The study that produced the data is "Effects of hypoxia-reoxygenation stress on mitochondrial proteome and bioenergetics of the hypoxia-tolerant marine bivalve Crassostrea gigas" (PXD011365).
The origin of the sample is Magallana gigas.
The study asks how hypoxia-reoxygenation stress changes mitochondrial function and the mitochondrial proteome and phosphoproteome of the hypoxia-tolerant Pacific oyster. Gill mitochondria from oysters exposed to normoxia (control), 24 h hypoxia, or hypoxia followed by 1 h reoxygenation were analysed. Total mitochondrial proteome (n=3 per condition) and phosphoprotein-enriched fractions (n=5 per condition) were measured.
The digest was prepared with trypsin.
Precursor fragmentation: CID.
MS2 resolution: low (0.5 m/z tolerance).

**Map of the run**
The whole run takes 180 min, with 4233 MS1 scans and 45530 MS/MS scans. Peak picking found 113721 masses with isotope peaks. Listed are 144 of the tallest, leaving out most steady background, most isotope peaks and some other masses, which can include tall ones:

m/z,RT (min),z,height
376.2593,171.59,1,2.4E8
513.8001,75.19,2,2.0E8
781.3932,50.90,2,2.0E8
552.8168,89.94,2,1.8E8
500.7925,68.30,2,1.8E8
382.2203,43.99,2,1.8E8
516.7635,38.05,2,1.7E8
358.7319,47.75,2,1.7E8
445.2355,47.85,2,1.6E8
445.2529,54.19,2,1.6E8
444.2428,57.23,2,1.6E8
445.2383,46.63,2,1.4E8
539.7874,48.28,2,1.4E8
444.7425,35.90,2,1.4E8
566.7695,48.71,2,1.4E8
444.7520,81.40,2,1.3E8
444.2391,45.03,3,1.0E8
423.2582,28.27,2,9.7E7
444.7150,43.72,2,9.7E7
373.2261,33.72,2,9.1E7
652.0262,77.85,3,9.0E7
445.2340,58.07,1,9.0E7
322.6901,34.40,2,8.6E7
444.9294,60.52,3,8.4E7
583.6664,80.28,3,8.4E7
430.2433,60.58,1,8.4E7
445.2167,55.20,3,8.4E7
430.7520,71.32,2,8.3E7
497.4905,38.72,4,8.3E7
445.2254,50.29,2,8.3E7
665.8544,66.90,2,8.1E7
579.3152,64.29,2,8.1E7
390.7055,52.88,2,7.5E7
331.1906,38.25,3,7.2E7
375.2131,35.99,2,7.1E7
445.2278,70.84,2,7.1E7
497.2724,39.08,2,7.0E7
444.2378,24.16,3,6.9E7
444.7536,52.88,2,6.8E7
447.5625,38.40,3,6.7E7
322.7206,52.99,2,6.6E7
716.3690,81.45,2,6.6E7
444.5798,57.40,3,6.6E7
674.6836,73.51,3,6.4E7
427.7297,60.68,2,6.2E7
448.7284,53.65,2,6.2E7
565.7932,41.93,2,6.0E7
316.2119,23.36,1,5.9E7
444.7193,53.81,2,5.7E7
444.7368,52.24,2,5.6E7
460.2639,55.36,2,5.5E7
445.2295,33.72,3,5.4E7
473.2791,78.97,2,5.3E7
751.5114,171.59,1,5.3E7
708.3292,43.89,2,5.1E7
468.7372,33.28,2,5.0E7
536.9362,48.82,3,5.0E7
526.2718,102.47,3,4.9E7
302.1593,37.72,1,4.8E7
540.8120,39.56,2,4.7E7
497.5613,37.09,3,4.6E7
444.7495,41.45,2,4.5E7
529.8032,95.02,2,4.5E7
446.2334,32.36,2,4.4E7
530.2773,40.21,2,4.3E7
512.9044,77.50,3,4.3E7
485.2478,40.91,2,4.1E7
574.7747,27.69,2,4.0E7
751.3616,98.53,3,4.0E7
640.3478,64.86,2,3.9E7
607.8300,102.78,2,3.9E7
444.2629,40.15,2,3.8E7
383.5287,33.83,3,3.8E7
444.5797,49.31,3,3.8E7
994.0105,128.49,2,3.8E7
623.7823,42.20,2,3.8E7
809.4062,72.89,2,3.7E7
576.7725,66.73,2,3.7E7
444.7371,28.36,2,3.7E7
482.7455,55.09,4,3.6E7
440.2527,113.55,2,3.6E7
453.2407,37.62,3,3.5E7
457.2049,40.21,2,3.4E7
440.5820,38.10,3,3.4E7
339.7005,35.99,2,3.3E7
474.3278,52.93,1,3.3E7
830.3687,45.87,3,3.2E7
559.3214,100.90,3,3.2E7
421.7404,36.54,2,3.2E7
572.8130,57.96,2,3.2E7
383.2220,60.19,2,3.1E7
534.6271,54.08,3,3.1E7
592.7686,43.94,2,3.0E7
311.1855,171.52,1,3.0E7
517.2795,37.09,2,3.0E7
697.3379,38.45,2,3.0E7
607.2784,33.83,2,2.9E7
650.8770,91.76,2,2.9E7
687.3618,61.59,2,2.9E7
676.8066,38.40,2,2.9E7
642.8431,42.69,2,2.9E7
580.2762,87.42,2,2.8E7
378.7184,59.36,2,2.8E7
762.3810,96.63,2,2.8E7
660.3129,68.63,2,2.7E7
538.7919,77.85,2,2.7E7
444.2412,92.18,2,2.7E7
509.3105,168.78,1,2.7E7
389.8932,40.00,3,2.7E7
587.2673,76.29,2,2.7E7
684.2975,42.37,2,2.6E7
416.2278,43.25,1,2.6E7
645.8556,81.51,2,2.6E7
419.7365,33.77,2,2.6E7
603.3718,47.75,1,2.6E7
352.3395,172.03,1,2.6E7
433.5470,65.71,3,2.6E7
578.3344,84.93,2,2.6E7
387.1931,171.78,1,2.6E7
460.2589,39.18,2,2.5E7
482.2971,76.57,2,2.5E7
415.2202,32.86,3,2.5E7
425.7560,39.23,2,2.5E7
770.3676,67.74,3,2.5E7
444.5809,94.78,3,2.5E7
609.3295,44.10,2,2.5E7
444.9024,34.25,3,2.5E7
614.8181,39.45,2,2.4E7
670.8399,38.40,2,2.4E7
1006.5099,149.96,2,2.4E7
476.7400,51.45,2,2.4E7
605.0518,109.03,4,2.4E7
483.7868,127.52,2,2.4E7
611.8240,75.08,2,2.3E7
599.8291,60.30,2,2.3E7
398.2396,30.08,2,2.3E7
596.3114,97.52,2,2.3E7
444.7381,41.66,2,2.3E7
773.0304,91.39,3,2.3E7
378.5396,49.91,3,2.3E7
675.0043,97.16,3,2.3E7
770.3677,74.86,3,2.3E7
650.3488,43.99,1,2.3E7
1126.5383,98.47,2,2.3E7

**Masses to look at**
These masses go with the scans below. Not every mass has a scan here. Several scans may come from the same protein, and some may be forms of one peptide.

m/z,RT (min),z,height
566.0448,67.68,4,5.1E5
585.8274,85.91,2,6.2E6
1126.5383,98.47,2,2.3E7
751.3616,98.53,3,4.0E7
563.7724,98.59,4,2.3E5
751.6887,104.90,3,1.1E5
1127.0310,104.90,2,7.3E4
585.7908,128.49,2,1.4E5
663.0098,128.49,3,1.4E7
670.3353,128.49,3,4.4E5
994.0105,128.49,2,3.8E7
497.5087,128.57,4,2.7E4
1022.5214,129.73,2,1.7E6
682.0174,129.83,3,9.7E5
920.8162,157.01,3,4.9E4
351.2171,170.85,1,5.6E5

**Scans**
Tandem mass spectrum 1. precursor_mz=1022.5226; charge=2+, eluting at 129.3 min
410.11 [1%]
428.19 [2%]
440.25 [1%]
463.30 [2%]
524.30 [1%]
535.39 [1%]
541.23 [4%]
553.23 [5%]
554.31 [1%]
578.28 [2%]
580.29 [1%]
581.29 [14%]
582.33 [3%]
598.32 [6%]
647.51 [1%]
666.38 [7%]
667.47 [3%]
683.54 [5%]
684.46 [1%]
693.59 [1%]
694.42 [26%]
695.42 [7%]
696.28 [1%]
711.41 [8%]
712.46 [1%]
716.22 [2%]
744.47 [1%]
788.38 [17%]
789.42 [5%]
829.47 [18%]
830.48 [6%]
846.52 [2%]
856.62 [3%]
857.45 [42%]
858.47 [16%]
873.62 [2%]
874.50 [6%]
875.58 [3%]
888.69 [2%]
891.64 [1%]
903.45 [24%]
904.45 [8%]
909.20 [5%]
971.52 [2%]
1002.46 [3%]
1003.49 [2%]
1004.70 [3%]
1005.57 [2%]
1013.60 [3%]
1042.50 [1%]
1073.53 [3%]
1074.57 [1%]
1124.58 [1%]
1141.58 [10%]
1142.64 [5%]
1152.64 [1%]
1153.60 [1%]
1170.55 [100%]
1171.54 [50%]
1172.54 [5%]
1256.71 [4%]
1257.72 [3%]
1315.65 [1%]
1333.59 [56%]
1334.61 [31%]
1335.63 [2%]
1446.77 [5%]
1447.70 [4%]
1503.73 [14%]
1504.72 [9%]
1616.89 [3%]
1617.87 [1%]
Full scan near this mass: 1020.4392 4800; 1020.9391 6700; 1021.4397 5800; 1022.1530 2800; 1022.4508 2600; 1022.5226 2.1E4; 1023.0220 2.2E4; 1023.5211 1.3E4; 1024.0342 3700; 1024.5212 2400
Plausible peptides:
1) (+57.02)-GIAELGIYPAVDPLDSNSR (prob. 35%)
Explained peaks: 428.19 is b4; 541.23 is b5; 578.28 is y5; 581.29 is b6-NH3; 582.33 is b6-NH3 isotope; 598.32 is b6; 683.54 is a7; 694.42 is b7-NH3; 695.42 is b7-NH3 isotope; 711.41 is b7; 712.46 is b7 isotope; 788.38 is y7; 789.42 is y7 isotope; 846.52 is a8; 873.62 is y16 2+; 874.50 is b8; 875.58 is b8 isotope; 903.45 is y8; 904.45 is y8 isotope; 971.52 is b9; 1002.46 is y9; 1003.49 is y9 isotope; 1013.60 is p-H2O 2+; 1042.50 is b10; 1073.53 is y10; 1074.57 is y10 isotope; 1141.58 is b11; 1142.64 is b11 isotope; 1170.55 is y11; 1171.54 is y11 isotope; 1256.71 is b12; 1257.72 is b12 isotope; 1333.59 is y12; 1334.61 is y12 isotope; 1446.77 is y13; 1447.70 is y13 isotope; 1503.73 is y14; 1504.72 is y14 isotope; 1616.89 is y15; 1617.87 is y15 isotope

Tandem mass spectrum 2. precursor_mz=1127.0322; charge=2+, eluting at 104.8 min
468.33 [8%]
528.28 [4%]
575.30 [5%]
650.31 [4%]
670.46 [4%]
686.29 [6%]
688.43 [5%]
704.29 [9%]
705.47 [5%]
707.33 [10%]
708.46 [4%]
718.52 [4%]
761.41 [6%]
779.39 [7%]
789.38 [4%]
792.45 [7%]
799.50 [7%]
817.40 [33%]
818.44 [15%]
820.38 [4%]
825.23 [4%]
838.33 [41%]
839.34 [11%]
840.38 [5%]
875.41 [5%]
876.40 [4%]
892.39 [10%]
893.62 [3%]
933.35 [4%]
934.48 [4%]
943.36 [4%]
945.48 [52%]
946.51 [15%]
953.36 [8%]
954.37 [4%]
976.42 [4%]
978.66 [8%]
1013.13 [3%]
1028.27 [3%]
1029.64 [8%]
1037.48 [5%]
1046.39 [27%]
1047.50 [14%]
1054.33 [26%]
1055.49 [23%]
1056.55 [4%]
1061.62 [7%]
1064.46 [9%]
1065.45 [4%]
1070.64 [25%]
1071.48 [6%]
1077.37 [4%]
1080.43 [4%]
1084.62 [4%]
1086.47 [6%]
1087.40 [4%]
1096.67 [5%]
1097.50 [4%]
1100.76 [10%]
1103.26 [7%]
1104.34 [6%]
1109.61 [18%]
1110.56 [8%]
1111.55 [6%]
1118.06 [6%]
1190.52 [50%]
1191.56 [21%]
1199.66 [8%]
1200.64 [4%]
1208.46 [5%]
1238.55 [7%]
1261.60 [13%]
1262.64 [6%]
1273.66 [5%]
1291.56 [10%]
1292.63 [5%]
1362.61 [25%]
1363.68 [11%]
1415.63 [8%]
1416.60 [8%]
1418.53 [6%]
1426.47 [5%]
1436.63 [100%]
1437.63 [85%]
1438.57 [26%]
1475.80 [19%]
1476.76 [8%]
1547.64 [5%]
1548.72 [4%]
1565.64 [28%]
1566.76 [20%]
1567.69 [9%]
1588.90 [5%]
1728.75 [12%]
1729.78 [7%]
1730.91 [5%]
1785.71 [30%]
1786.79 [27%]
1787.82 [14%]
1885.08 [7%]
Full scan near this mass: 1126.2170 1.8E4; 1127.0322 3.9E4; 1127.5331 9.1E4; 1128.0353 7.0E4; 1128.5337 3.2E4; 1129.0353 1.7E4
Plausible peptides:
1) IPSAVGYQ(+0.98)PTLATDMGSMQER (prob. 99%)
Explained peaks: 468.33 is b5; 650.31 is y5; 688.43 is b7; 707.33 is y6; 708.46 is y6 isotope; 789.38 is a8; 799.50 is b8-H2O; 817.40 is b8; 818.44 is b8 isotope; 820.38 is y7-H2O; 838.33 is y7; 839.34 is y7 isotope; 953.36 is y8; 954.37 is y8 isotope; 1054.33 is y9; 1070.64 is y20 2+; 1118.06 is p-H2O 2+; 1199.66 is b12; 1200.64 is b12 isotope; 1238.55 is y11; 1415.63 is b14; 1416.60 is b14 isotope; 1418.53 is y13-H2O; 1436.63 is y13; 1437.63 is y13 isotope; 1547.64 is y14-H2O; 1565.64 is y14; 1566.76 is y14 isotope; 1728.75 is y15; 1729.78 is y15 isotope; 1785.71 is y16; 1786.79 is y16 isotope

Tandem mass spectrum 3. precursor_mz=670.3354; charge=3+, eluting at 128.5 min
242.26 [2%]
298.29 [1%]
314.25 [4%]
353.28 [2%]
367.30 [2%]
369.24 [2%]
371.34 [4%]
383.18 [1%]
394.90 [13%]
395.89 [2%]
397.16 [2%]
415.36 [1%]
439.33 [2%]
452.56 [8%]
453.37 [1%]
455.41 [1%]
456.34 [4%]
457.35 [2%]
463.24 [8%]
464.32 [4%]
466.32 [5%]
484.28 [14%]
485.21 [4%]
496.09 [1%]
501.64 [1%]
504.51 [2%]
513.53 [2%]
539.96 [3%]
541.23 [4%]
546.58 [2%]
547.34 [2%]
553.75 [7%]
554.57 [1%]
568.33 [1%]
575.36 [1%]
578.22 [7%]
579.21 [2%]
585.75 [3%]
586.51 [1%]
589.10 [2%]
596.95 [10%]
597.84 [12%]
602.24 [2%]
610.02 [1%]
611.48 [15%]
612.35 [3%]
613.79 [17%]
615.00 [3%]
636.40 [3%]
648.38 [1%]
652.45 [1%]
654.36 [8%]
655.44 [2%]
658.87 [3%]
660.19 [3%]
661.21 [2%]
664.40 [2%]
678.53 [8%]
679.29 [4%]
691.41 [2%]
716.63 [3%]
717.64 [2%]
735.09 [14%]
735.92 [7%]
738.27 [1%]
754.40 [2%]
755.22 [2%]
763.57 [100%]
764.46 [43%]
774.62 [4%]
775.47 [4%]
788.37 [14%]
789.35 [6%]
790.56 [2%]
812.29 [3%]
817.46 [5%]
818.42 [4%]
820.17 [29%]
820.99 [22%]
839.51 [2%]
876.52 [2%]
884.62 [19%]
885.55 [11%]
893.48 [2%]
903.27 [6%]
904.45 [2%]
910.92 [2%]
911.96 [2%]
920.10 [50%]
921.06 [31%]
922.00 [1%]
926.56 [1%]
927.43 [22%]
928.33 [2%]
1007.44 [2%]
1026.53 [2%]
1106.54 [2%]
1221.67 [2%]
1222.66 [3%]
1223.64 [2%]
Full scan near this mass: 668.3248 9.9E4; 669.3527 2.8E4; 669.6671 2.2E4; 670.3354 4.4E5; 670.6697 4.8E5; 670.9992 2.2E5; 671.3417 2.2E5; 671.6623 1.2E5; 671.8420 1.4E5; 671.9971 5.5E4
Plausible peptides: not identified

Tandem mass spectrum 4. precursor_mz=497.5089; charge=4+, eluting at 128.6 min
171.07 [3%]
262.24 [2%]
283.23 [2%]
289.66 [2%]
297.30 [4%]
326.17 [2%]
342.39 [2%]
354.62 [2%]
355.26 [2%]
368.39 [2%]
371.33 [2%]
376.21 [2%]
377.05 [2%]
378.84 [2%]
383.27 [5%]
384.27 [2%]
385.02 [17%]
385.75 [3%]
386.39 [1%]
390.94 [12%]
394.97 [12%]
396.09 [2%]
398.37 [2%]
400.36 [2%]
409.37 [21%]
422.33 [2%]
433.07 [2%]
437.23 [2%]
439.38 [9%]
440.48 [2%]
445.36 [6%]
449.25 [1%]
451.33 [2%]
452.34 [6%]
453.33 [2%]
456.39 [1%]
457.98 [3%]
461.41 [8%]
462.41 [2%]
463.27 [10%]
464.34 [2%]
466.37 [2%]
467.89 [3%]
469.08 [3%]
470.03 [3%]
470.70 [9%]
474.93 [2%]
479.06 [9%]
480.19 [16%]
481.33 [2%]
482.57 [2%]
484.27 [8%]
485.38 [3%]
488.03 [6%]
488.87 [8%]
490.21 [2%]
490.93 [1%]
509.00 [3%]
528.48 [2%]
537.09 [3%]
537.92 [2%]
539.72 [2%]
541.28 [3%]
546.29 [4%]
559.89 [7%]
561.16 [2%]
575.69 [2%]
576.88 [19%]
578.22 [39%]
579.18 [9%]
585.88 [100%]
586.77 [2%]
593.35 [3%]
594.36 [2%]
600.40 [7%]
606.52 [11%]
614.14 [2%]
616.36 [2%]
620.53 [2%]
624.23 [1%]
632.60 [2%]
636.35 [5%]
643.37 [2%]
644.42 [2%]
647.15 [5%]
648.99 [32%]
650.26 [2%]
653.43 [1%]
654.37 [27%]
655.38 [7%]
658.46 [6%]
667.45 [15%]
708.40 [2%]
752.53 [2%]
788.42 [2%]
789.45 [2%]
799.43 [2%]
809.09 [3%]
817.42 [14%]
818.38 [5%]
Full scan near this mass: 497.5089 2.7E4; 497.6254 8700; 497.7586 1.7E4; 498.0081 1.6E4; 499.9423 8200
Plausible peptides:
1) GIAELGIYPAVDPLDSNSR (prob. 99%)
Explained peaks: 171.07 is b2; 371.33 is b4; 394.97 is y7 2+; 409.37 is b8 2+; 463.27 is y4; 464.34 is y4 isotope; 484.27 is b5; 485.38 is b5 isotope; 541.28 is b6; 576.88 is y11-H2O 2+; 578.22 is y5; 579.18 is y5 isotope; 585.88 is y11 2+; 636.35 is b7-H2O; 648.99 is b13 2+; 654.37 is b7; 655.38 is b7 isotope; 667.45 is y12 2+; 788.42 is y7; 809.09 is y15 2+; 817.42 is b8; 818.38 is b8 isotope

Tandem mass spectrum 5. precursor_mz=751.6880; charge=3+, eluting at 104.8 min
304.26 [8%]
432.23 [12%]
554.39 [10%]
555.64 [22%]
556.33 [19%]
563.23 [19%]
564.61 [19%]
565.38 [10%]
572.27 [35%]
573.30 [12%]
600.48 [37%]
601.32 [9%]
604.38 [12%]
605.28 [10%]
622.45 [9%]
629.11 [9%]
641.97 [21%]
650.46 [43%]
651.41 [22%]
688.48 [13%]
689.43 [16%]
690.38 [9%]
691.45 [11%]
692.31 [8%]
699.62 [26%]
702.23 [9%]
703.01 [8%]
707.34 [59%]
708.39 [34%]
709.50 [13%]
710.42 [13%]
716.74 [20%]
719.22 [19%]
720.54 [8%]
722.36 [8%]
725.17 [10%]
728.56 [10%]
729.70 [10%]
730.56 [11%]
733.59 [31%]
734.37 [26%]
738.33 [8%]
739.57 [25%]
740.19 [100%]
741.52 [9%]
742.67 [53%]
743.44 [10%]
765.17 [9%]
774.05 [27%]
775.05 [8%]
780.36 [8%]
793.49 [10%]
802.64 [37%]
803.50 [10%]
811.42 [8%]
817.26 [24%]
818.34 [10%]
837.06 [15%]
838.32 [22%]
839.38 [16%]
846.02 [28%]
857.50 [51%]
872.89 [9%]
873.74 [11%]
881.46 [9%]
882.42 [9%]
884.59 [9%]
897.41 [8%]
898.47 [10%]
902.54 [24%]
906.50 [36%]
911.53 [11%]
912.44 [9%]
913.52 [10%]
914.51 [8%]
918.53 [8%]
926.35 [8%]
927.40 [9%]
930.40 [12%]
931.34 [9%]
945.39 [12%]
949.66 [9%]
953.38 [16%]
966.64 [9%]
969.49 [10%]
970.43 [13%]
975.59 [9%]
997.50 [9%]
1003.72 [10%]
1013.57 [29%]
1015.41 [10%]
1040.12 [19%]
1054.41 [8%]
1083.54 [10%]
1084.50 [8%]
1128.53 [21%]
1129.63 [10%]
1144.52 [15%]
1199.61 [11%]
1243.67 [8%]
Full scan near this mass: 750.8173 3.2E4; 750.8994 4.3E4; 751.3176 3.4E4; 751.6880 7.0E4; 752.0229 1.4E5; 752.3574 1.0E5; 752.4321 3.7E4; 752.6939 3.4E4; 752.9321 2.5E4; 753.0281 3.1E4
The same neutral mass as scan 2, at another charge and at about the same time. Recurring here: scan 2's b7, b8, b12, y5, y6, y7, y8 and y9.
Plausible peptides:
1) IPSAVGYQ(+0.98)PTLATDMGSMQER (prob. 90%)
Explained peaks: 304.26 is y2; 432.23 is y3; 563.23 is y4 or y10 2+; 600.48 is b12 2+; 650.46 is y5; 651.41 is y5 isotope; 688.48 is b7; 707.34 is y6; 774.05 is b15 2+; 802.64 is b16 2+; 817.26 is b8; 818.34 is b8 isotope; 838.32 is y7; 846.02 is b17 2+; 897.41 is b9-NH3; 911.53 is b18 2+; 953.38 is y8; 975.59 is b19 2+; 1015.41 is b10; 1040.12 is b20 2+; 1054.41 is y9; 1128.53 is b11; 1129.63 is b11 isotope; 1199.61 is b12

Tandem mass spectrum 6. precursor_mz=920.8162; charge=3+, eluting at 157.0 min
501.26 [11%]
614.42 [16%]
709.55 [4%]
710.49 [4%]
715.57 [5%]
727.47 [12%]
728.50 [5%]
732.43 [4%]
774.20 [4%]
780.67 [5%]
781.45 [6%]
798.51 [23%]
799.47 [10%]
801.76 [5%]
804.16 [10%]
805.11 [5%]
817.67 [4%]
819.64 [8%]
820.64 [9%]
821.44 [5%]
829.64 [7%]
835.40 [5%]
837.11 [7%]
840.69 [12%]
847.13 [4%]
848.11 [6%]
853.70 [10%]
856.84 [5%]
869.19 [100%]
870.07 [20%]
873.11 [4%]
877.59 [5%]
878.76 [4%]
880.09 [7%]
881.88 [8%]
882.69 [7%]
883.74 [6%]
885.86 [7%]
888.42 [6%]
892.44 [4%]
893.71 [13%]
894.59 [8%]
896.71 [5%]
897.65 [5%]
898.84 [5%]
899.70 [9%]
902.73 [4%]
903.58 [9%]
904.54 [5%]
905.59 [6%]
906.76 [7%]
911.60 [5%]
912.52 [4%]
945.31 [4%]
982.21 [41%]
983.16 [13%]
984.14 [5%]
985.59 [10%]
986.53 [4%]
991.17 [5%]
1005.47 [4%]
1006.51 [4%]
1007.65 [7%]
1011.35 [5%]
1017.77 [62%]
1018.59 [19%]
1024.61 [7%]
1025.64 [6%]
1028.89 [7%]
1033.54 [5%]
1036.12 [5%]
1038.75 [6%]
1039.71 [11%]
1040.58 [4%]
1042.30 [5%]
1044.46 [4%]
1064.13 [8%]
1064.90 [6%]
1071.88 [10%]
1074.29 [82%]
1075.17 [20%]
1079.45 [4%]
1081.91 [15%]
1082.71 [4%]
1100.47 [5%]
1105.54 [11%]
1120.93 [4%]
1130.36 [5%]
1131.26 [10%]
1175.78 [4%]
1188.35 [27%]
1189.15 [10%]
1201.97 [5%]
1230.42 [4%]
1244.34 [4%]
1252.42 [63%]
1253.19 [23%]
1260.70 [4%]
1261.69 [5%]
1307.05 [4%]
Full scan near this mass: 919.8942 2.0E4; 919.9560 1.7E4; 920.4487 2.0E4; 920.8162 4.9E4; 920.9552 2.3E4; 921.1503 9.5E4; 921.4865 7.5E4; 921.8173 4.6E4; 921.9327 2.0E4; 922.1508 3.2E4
Plausible peptides:
1) (+57.02)-SLQDIIAILGM(+15.99)DELSEEDKLTVVR (prob. 65%)
Explained peaks: 501.26 is b4; 614.42 is b5; 715.57 is y6; 727.47 is b6; 728.50 is b6 isotope; 781.45 is b7-NH3; 798.51 is b7; 799.47 is b7 isotope; 840.69 is y14 2+; 869.19 is y15 2+; 911.60 is b8; 982.21 is y17 2+; 1007.65 is b9-NH3; 1017.77 is y18 2+; 1024.61 is b9; 1074.29 is y19 2+; 1175.78 is y10; 1188.35 is y21 2+; 1252.42 is y22 2+

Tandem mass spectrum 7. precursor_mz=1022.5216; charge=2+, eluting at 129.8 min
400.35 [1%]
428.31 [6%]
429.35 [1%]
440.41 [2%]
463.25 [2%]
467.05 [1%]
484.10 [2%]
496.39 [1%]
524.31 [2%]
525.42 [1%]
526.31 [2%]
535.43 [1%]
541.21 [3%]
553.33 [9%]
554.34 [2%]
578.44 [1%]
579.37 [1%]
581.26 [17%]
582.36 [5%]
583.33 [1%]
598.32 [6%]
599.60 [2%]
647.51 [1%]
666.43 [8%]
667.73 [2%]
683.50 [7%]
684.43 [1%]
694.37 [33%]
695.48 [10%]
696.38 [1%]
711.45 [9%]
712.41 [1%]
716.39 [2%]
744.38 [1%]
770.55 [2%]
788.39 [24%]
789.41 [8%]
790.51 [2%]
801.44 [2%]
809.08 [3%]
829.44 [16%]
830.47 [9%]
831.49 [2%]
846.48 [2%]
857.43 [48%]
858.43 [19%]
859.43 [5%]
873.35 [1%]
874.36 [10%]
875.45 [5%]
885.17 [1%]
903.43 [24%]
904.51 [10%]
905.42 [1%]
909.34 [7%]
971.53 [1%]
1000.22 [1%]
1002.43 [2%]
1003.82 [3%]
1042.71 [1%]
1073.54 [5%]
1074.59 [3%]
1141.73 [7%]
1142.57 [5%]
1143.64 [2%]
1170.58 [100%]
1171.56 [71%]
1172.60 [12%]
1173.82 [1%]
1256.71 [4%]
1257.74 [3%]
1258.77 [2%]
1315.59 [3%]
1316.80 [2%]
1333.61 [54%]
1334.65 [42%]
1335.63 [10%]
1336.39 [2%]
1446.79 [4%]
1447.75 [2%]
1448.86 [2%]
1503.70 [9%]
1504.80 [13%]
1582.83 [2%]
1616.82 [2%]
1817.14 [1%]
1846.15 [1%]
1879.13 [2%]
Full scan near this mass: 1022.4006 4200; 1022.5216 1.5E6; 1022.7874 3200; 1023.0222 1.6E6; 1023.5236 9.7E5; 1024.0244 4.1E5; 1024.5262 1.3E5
Compared with scan 4, this peptide measures about 57.02 Da heavier. The peaks in common include that scan's y4, y7 and y15 2+. Shifted by that mass: that scan's b4 to 428.31, b5 to 541.21, b6 to 598.32, b7 to 711.45, b8 to 874.36.
Plausible peptides:
1) (+57.02)-GIAELGIYPAVDPLDSNSR (prob. 70%)
Explained peaks: 428.31 is b4; 429.35 is b4 isotope; 463.25 is y4; 541.21 is b5; 581.26 is b6-NH3; 582.36 is b6-NH3 isotope; 598.32 is b6; 683.50 is a7; 711.45 is b7; 712.41 is b7 isotope; 788.39 is y7; 789.41 is y7 isotope; 809.08 is y15 2+; 846.48 is a8; 874.36 is b8; 875.45 is b8 isotope; 903.43 is y8; 904.51 is y8 isotope; 971.53 is b9; 1073.54 is y10; 1074.59 is y10 isotope; 1141.73 is b11; 1142.57 is b11 isotope; 1170.58 is y11; 1171.56 is y11 isotope; 1256.71 is b12; 1257.74 is b12 isotope; 1315.59 is y12-H2O; 1333.61 is y12; 1334.65 is y12 isotope; 1446.79 is y13; 1447.75 is y13 isotope; 1503.70 is y14; 1616.82 is y15

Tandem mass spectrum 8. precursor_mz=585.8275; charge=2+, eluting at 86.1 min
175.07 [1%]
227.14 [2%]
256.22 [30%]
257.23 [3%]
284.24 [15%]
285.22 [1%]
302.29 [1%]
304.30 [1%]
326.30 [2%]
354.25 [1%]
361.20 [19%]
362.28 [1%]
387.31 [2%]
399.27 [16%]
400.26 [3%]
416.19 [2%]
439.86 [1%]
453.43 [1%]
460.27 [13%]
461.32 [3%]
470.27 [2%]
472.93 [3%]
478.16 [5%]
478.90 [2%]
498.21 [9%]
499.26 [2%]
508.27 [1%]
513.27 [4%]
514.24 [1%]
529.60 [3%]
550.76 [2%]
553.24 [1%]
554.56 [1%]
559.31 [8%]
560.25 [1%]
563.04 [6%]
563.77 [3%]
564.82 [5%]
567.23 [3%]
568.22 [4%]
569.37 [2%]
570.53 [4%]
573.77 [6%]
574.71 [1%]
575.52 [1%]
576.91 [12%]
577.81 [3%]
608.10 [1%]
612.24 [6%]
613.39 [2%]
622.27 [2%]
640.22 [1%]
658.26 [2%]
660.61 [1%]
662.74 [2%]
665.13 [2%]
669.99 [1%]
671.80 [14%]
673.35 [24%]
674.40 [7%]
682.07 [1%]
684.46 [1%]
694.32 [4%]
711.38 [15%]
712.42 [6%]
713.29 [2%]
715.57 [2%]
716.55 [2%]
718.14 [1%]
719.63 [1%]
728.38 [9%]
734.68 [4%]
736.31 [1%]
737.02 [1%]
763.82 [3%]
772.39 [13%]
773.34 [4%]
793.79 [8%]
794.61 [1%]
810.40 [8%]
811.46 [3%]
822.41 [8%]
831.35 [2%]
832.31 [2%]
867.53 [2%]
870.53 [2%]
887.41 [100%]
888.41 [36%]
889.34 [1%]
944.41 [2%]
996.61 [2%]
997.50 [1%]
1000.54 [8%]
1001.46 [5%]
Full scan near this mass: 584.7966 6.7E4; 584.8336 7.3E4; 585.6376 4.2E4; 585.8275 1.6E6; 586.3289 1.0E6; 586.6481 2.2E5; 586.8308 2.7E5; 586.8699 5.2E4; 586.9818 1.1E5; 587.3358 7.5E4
Plausible peptides:
1) (+57.02)-ILDVNVVGER (prob. 70%)
Explained peaks: 256.22 is a2; 284.24 is b2; 361.20 is y3; 362.28 is y3 isotope; 399.27 is b3; 400.26 is b3 isotope; 460.27 is y4; 461.32 is y4 isotope; 498.21 is b4; 499.26 is b4 isotope; 559.31 is y5; 560.25 is y5 isotope; 576.91 is p-H2O 2+; 612.24 is b5; 613.39 is b5 isotope; 673.35 is y6; 674.40 is y6 isotope; 694.32 is b6-NH3; 711.38 is b6; 712.42 is b6 isotope; 772.39 is y7; 773.34 is y7 isotope; 810.40 is b7; 811.46 is b7 isotope; 887.41 is y8; 888.41 is y8 isotope; 1000.54 is y9; 1001.46 is y9 isotope

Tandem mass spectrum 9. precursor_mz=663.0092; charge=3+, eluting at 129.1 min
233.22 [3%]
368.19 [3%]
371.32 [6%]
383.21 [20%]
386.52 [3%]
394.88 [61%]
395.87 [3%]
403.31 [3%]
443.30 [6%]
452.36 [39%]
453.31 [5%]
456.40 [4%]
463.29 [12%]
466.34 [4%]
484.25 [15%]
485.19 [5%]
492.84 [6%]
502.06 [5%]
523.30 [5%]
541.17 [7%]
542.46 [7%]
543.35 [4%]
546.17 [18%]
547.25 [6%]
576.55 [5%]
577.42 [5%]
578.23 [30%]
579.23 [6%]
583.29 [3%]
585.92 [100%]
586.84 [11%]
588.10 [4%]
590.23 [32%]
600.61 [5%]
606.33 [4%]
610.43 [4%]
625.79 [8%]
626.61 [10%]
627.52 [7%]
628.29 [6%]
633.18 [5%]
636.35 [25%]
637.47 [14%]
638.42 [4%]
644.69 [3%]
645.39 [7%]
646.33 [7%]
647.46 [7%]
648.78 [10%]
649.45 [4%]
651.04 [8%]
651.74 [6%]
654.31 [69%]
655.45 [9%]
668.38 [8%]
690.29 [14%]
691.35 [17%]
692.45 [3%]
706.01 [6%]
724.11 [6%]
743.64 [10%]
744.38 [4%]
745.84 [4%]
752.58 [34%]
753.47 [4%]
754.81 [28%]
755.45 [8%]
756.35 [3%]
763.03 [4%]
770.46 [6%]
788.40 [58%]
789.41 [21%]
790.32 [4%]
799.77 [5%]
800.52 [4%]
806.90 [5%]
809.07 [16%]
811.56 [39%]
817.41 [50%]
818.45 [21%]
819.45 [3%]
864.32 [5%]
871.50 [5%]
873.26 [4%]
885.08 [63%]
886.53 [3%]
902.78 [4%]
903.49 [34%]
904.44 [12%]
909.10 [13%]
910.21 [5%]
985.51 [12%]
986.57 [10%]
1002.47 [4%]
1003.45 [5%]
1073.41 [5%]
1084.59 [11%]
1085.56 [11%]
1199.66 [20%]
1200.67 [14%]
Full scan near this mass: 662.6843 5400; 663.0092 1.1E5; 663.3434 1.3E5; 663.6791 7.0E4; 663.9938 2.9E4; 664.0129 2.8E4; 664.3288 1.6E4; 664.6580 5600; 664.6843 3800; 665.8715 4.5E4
Same neutral mass as scan 4, in a different charge state and at about the same time. The peaks in common include that scan's b8, b13 2+, y4, y5, y7, y7 2+, y11 2+ and y15 2+.
Plausible peptides:
1) GIAELGIYPAVDPLDSNSR (prob. 99%)
Explained peaks: 371.32 is b4; 394.88 is y7 2+; 452.36 is y8 2+; 463.29 is y4; 484.25 is b5; 485.19 is b5 isotope; 523.30 is b6-H2O; 578.23 is y5; 579.23 is y5 isotope; 585.92 is y11 2+; 636.35 is b7-H2O; 648.78 is b13 2+; 654.31 is b7; 655.45 is b7 isotope; 691.35 is y6; 692.45 is y6 isotope; 752.58 is y14 2+; 788.40 is y7; 789.41 is y7 isotope; 809.07 is y15 2+; 817.41 is b8; 818.45 is b8 isotope; 903.49 is y8; 904.44 is y8 isotope; 909.10 is y17 2+; 985.51 is b10; 1002.47 is y9; 1084.59 is b11; 1199.66 is b12; 1200.67 is b12 isotope

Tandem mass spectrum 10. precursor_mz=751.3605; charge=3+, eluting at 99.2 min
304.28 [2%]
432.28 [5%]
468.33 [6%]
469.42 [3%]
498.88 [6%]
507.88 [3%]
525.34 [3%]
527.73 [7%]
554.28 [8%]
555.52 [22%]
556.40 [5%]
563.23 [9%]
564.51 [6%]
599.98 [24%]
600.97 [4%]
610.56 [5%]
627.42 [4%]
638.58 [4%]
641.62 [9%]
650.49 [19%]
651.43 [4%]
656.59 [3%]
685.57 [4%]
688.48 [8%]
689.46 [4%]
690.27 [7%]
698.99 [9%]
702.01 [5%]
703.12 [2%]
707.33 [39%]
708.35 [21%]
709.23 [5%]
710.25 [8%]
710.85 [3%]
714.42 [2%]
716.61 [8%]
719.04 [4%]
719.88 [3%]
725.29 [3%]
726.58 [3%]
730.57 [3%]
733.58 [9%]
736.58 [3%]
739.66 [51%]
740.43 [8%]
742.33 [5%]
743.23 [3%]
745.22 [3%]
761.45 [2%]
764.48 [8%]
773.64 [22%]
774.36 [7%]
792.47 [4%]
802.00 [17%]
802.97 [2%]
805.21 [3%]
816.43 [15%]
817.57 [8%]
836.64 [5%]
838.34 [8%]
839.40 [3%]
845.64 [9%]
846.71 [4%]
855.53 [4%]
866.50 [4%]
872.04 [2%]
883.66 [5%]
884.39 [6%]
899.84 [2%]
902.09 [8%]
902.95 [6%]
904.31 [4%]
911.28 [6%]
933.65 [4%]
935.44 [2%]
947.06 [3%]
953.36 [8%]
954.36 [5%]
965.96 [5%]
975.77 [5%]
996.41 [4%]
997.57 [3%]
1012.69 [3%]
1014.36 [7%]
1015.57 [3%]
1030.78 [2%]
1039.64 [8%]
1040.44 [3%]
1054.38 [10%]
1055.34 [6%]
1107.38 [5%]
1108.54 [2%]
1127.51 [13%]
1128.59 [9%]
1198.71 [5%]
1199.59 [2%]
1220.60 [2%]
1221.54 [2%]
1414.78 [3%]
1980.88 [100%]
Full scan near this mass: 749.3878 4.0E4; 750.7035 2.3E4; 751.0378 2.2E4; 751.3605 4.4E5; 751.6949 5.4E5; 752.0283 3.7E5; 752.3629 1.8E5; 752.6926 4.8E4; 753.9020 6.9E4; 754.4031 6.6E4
Against scan 5, this peptide measures about 0.98 Da lighter. Recurring here: scan 5's b17 2+, b20 2+, y2, y3, y6, y7, y8 and y9.
Plausible peptides:
1) IPSAVGYQPTLATDMGSMQER (prob. 99%)
Explained peaks: 304.28 is y2; 432.28 is y3; 468.33 is b5; 507.88 is b10 2+; 525.34 is b6; 527.73 is y9 2+; 555.52 is b11-H2O 2+; 563.23 is y4; 599.98 is b12 2+; 641.62 is b13-H2O 2+; 650.49 is b13 2+; 688.48 is b7; 689.46 is b7 isotope; 690.27 is y6-NH3; 698.99 is b14-H2O 2+; 707.33 is y6; 708.35 is y6 isotope; 719.04 is y13 2+; 773.64 is b15 2+; 802.00 is b16 2+; 816.43 is b8; 817.57 is b8 isotope; 838.34 is y7; 839.40 is y7 isotope; 845.64 is b17 2+; 935.44 is y8-H2O; 953.36 is y8; 954.36 is y8 isotope; 965.96 is b19-H2O 2+; 1039.64 is b20 2+; 1054.38 is y9; 1055.34 is y9 isotope; 1127.51 is b11; 1128.59 is b11 isotope; 1198.71 is b12; 1199.59 is b12 isotope; 1414.78 is b14

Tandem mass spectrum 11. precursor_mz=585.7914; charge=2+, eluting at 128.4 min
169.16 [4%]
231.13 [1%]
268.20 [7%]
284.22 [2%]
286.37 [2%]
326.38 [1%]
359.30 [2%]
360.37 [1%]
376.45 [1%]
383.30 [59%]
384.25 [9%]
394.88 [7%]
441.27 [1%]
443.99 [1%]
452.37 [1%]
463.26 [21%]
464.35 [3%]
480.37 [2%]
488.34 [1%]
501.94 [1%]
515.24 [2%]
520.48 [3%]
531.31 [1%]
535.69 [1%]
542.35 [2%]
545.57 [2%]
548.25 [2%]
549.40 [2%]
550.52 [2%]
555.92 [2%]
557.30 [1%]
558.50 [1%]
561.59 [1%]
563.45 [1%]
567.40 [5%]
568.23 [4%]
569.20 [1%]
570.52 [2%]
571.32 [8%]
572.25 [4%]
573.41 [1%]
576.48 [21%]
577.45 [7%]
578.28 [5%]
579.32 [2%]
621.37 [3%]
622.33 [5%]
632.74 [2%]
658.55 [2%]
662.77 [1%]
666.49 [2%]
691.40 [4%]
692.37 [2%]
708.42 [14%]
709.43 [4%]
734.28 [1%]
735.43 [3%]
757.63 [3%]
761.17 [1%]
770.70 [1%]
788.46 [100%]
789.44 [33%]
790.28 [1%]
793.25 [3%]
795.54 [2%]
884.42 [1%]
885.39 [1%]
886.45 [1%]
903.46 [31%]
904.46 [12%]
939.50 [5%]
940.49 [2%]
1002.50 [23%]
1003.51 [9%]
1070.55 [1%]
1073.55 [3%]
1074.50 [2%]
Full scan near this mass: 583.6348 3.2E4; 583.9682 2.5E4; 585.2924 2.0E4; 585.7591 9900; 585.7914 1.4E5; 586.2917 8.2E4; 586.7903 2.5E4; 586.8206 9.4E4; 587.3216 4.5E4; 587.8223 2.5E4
Compared with scan 9, the neutral mass is about 816.44 Da lighter. The two peak together, so the shorter may have broken off the longer in the ion source. Recurring here: scan 9's y4, y6, y7, y7 2+, y8 and y9. Moved by the same mass: that scan's b10 to 169.16 (b2 here), b11 to 268.20 (b3 here), b12 to 383.30 (b4 here).
Plausible peptides:
1) PAVDPLDSNSR (prob. 99%)
Explained peaks: 169.16 is b2; 268.20 is b3; 359.30 is y3-NH3; 383.30 is b4; 384.25 is b4 isotope; 394.88 is y7 2+; 463.26 is y4; 464.35 is y4 isotope; 691.40 is y6; 692.37 is y6 isotope; 708.42 is b7; 709.43 is b7 isotope; 788.46 is y7; 789.44 is y7 isotope; 903.46 is y8; 904.46 is y8 isotope; 1002.50 is y9; 1003.51 is y9 isotope; 1073.55 is y10; 1074.50 is y10 isotope

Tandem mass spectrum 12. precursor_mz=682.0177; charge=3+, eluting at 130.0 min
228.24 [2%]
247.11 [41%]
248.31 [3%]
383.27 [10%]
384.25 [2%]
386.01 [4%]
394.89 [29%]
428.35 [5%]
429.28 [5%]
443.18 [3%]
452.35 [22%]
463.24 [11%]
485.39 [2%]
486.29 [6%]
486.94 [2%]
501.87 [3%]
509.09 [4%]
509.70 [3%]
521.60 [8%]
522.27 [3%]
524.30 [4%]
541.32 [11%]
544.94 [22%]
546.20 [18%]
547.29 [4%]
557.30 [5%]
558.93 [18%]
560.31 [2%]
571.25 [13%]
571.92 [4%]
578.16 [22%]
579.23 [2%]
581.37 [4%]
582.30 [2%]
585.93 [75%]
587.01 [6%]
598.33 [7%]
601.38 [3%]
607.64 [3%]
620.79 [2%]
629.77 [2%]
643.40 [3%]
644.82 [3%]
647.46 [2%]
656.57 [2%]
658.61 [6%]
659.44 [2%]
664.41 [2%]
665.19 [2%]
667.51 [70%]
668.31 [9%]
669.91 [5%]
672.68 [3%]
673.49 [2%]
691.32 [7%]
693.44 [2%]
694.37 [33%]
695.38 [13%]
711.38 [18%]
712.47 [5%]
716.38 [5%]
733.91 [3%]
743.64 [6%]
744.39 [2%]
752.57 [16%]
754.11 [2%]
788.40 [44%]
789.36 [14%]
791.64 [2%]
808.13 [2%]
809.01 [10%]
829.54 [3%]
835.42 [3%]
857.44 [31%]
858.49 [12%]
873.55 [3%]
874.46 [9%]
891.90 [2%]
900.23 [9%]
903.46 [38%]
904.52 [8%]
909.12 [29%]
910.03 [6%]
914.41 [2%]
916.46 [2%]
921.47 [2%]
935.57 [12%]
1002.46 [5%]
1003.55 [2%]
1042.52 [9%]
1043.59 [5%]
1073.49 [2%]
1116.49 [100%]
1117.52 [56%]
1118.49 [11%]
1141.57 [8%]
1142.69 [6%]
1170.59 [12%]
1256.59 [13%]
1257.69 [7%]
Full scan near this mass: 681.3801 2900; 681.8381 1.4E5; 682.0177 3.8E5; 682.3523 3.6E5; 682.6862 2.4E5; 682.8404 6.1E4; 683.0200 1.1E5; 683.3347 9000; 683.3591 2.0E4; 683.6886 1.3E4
Relative to scan 4, this peptide measures about 57.02 Da heavier. Recurring here: that scan's y4, y5, y7, y7 2+, y11 2+, y12 2+ and y15 2+. Moved by the same mass: that scan's b2 to 228.24, b4 to 428.35, b5 to 541.32, b6 to 598.33, b7 to 711.38.
Plausible peptides:
1) (+57.02)-GIAELGIYPAVDPLDSNSR (prob. 50%)
Explained peaks: 228.24 is b2; 394.89 is y7 2+; 428.35 is b4; 452.35 is y8 2+; 463.24 is y4; 486.29 is b9 2+; 501.87 is y9 2+; 521.60 is b10 2+; 541.32 is b5; 571.25 is b11 2+; 578.16 is y5; 579.23 is y5 isotope; 585.93 is y11 2+; 598.33 is b6; 667.51 is y12 2+; 691.32 is y6; 693.44 is b7-H2O; 711.38 is b7; 712.47 is b7 isotope; 733.91 is b14 2+; 752.57 is y14 2+; 788.40 is y7; 789.36 is y7 isotope; 809.01 is y15 2+; 873.55 is y16 2+; 874.46 is b8; 891.90 is b17 2+; 903.46 is y8; 904.52 is y8 isotope; 909.12 is y17 2+; 935.57 is b18 2+; 1002.46 is y9; 1003.55 is y9 isotope; 1042.52 is b10; 1043.59 is b10 isotope; 1073.49 is y10; 1141.57 is b11; 1142.69 is b11 isotope; 1170.59 is y11; 1256.59 is b12; 1257.69 is b12 isotope

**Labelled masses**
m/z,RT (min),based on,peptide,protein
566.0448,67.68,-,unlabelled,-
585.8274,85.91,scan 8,(+57.02)-ILDVNVVGER (uncertain),"ATP synthase subunit beta (A0A8W8M9U1), if the peptide is right"
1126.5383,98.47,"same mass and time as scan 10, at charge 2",IPSAVGYQPTLATDMGSMQER,ATP synthase subunit beta (A0A8W8M9U1)
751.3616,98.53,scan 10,IPSAVGYQPTLATDMGSMQER,ATP synthase subunit beta (A0A8W8M9U1)
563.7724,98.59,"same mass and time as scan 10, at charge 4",IPSAVGYQPTLATDMGSMQER,ATP synthase subunit beta (A0A8W8M9U1)
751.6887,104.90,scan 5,IPSAVGYQ(+0.98)PTLATDMGSMQER,ATP synthase subunit beta (A0A8W8M9U1)
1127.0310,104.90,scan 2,IPSAVGYQ(+0.98)PTLATDMGSMQER,ATP synthase subunit beta (A0A8W8M9U1)
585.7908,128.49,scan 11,PAVDPLDSNSR,ATP synthase subunit beta (A0A8W8M9U1)
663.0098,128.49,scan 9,GIAELGIYPAVDPLDSNSR,ATP synthase subunit beta (A0A8W8M9U1)
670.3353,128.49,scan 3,unlabelled,-
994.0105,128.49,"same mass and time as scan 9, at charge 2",GIAELGIYPAVDPLDSNSR,ATP synthase subunit beta (A0A8W8M9U1)
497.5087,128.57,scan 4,GIAELGIYPAVDPLDSNSR,ATP synthase subunit beta (A0A8W8M9U1)
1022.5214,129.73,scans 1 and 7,(+57.02)-GIAELGIYPAVDPLDSNSR (uncertain),"ATP synthase subunit beta (A0A8W8M9U1), if the peptide is right"
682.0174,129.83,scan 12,(+57.02)-GIAELGIYPAVDPLDSNSR (uncertain),"ATP synthase subunit beta (A0A8W8M9U1), if the peptide is right"
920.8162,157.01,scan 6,(+57.02)-SLQDIIAILGM(+15.99)DELSEEDKLTVVR (uncertain),"ATP synthase subunit beta (A0A8W8M9U1), if the peptide is right"
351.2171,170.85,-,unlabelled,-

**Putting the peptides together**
- Scans 2, 4, 5, 9, 10 and 11: 3 peptides of ATP synthase subunit beta (A0A8W8M9U1, Magallana gigas). These scans cover residues 323-343 and 386-404 of its 526 residues. Scans 1, 6, 7, 8 and 12 may belong here too.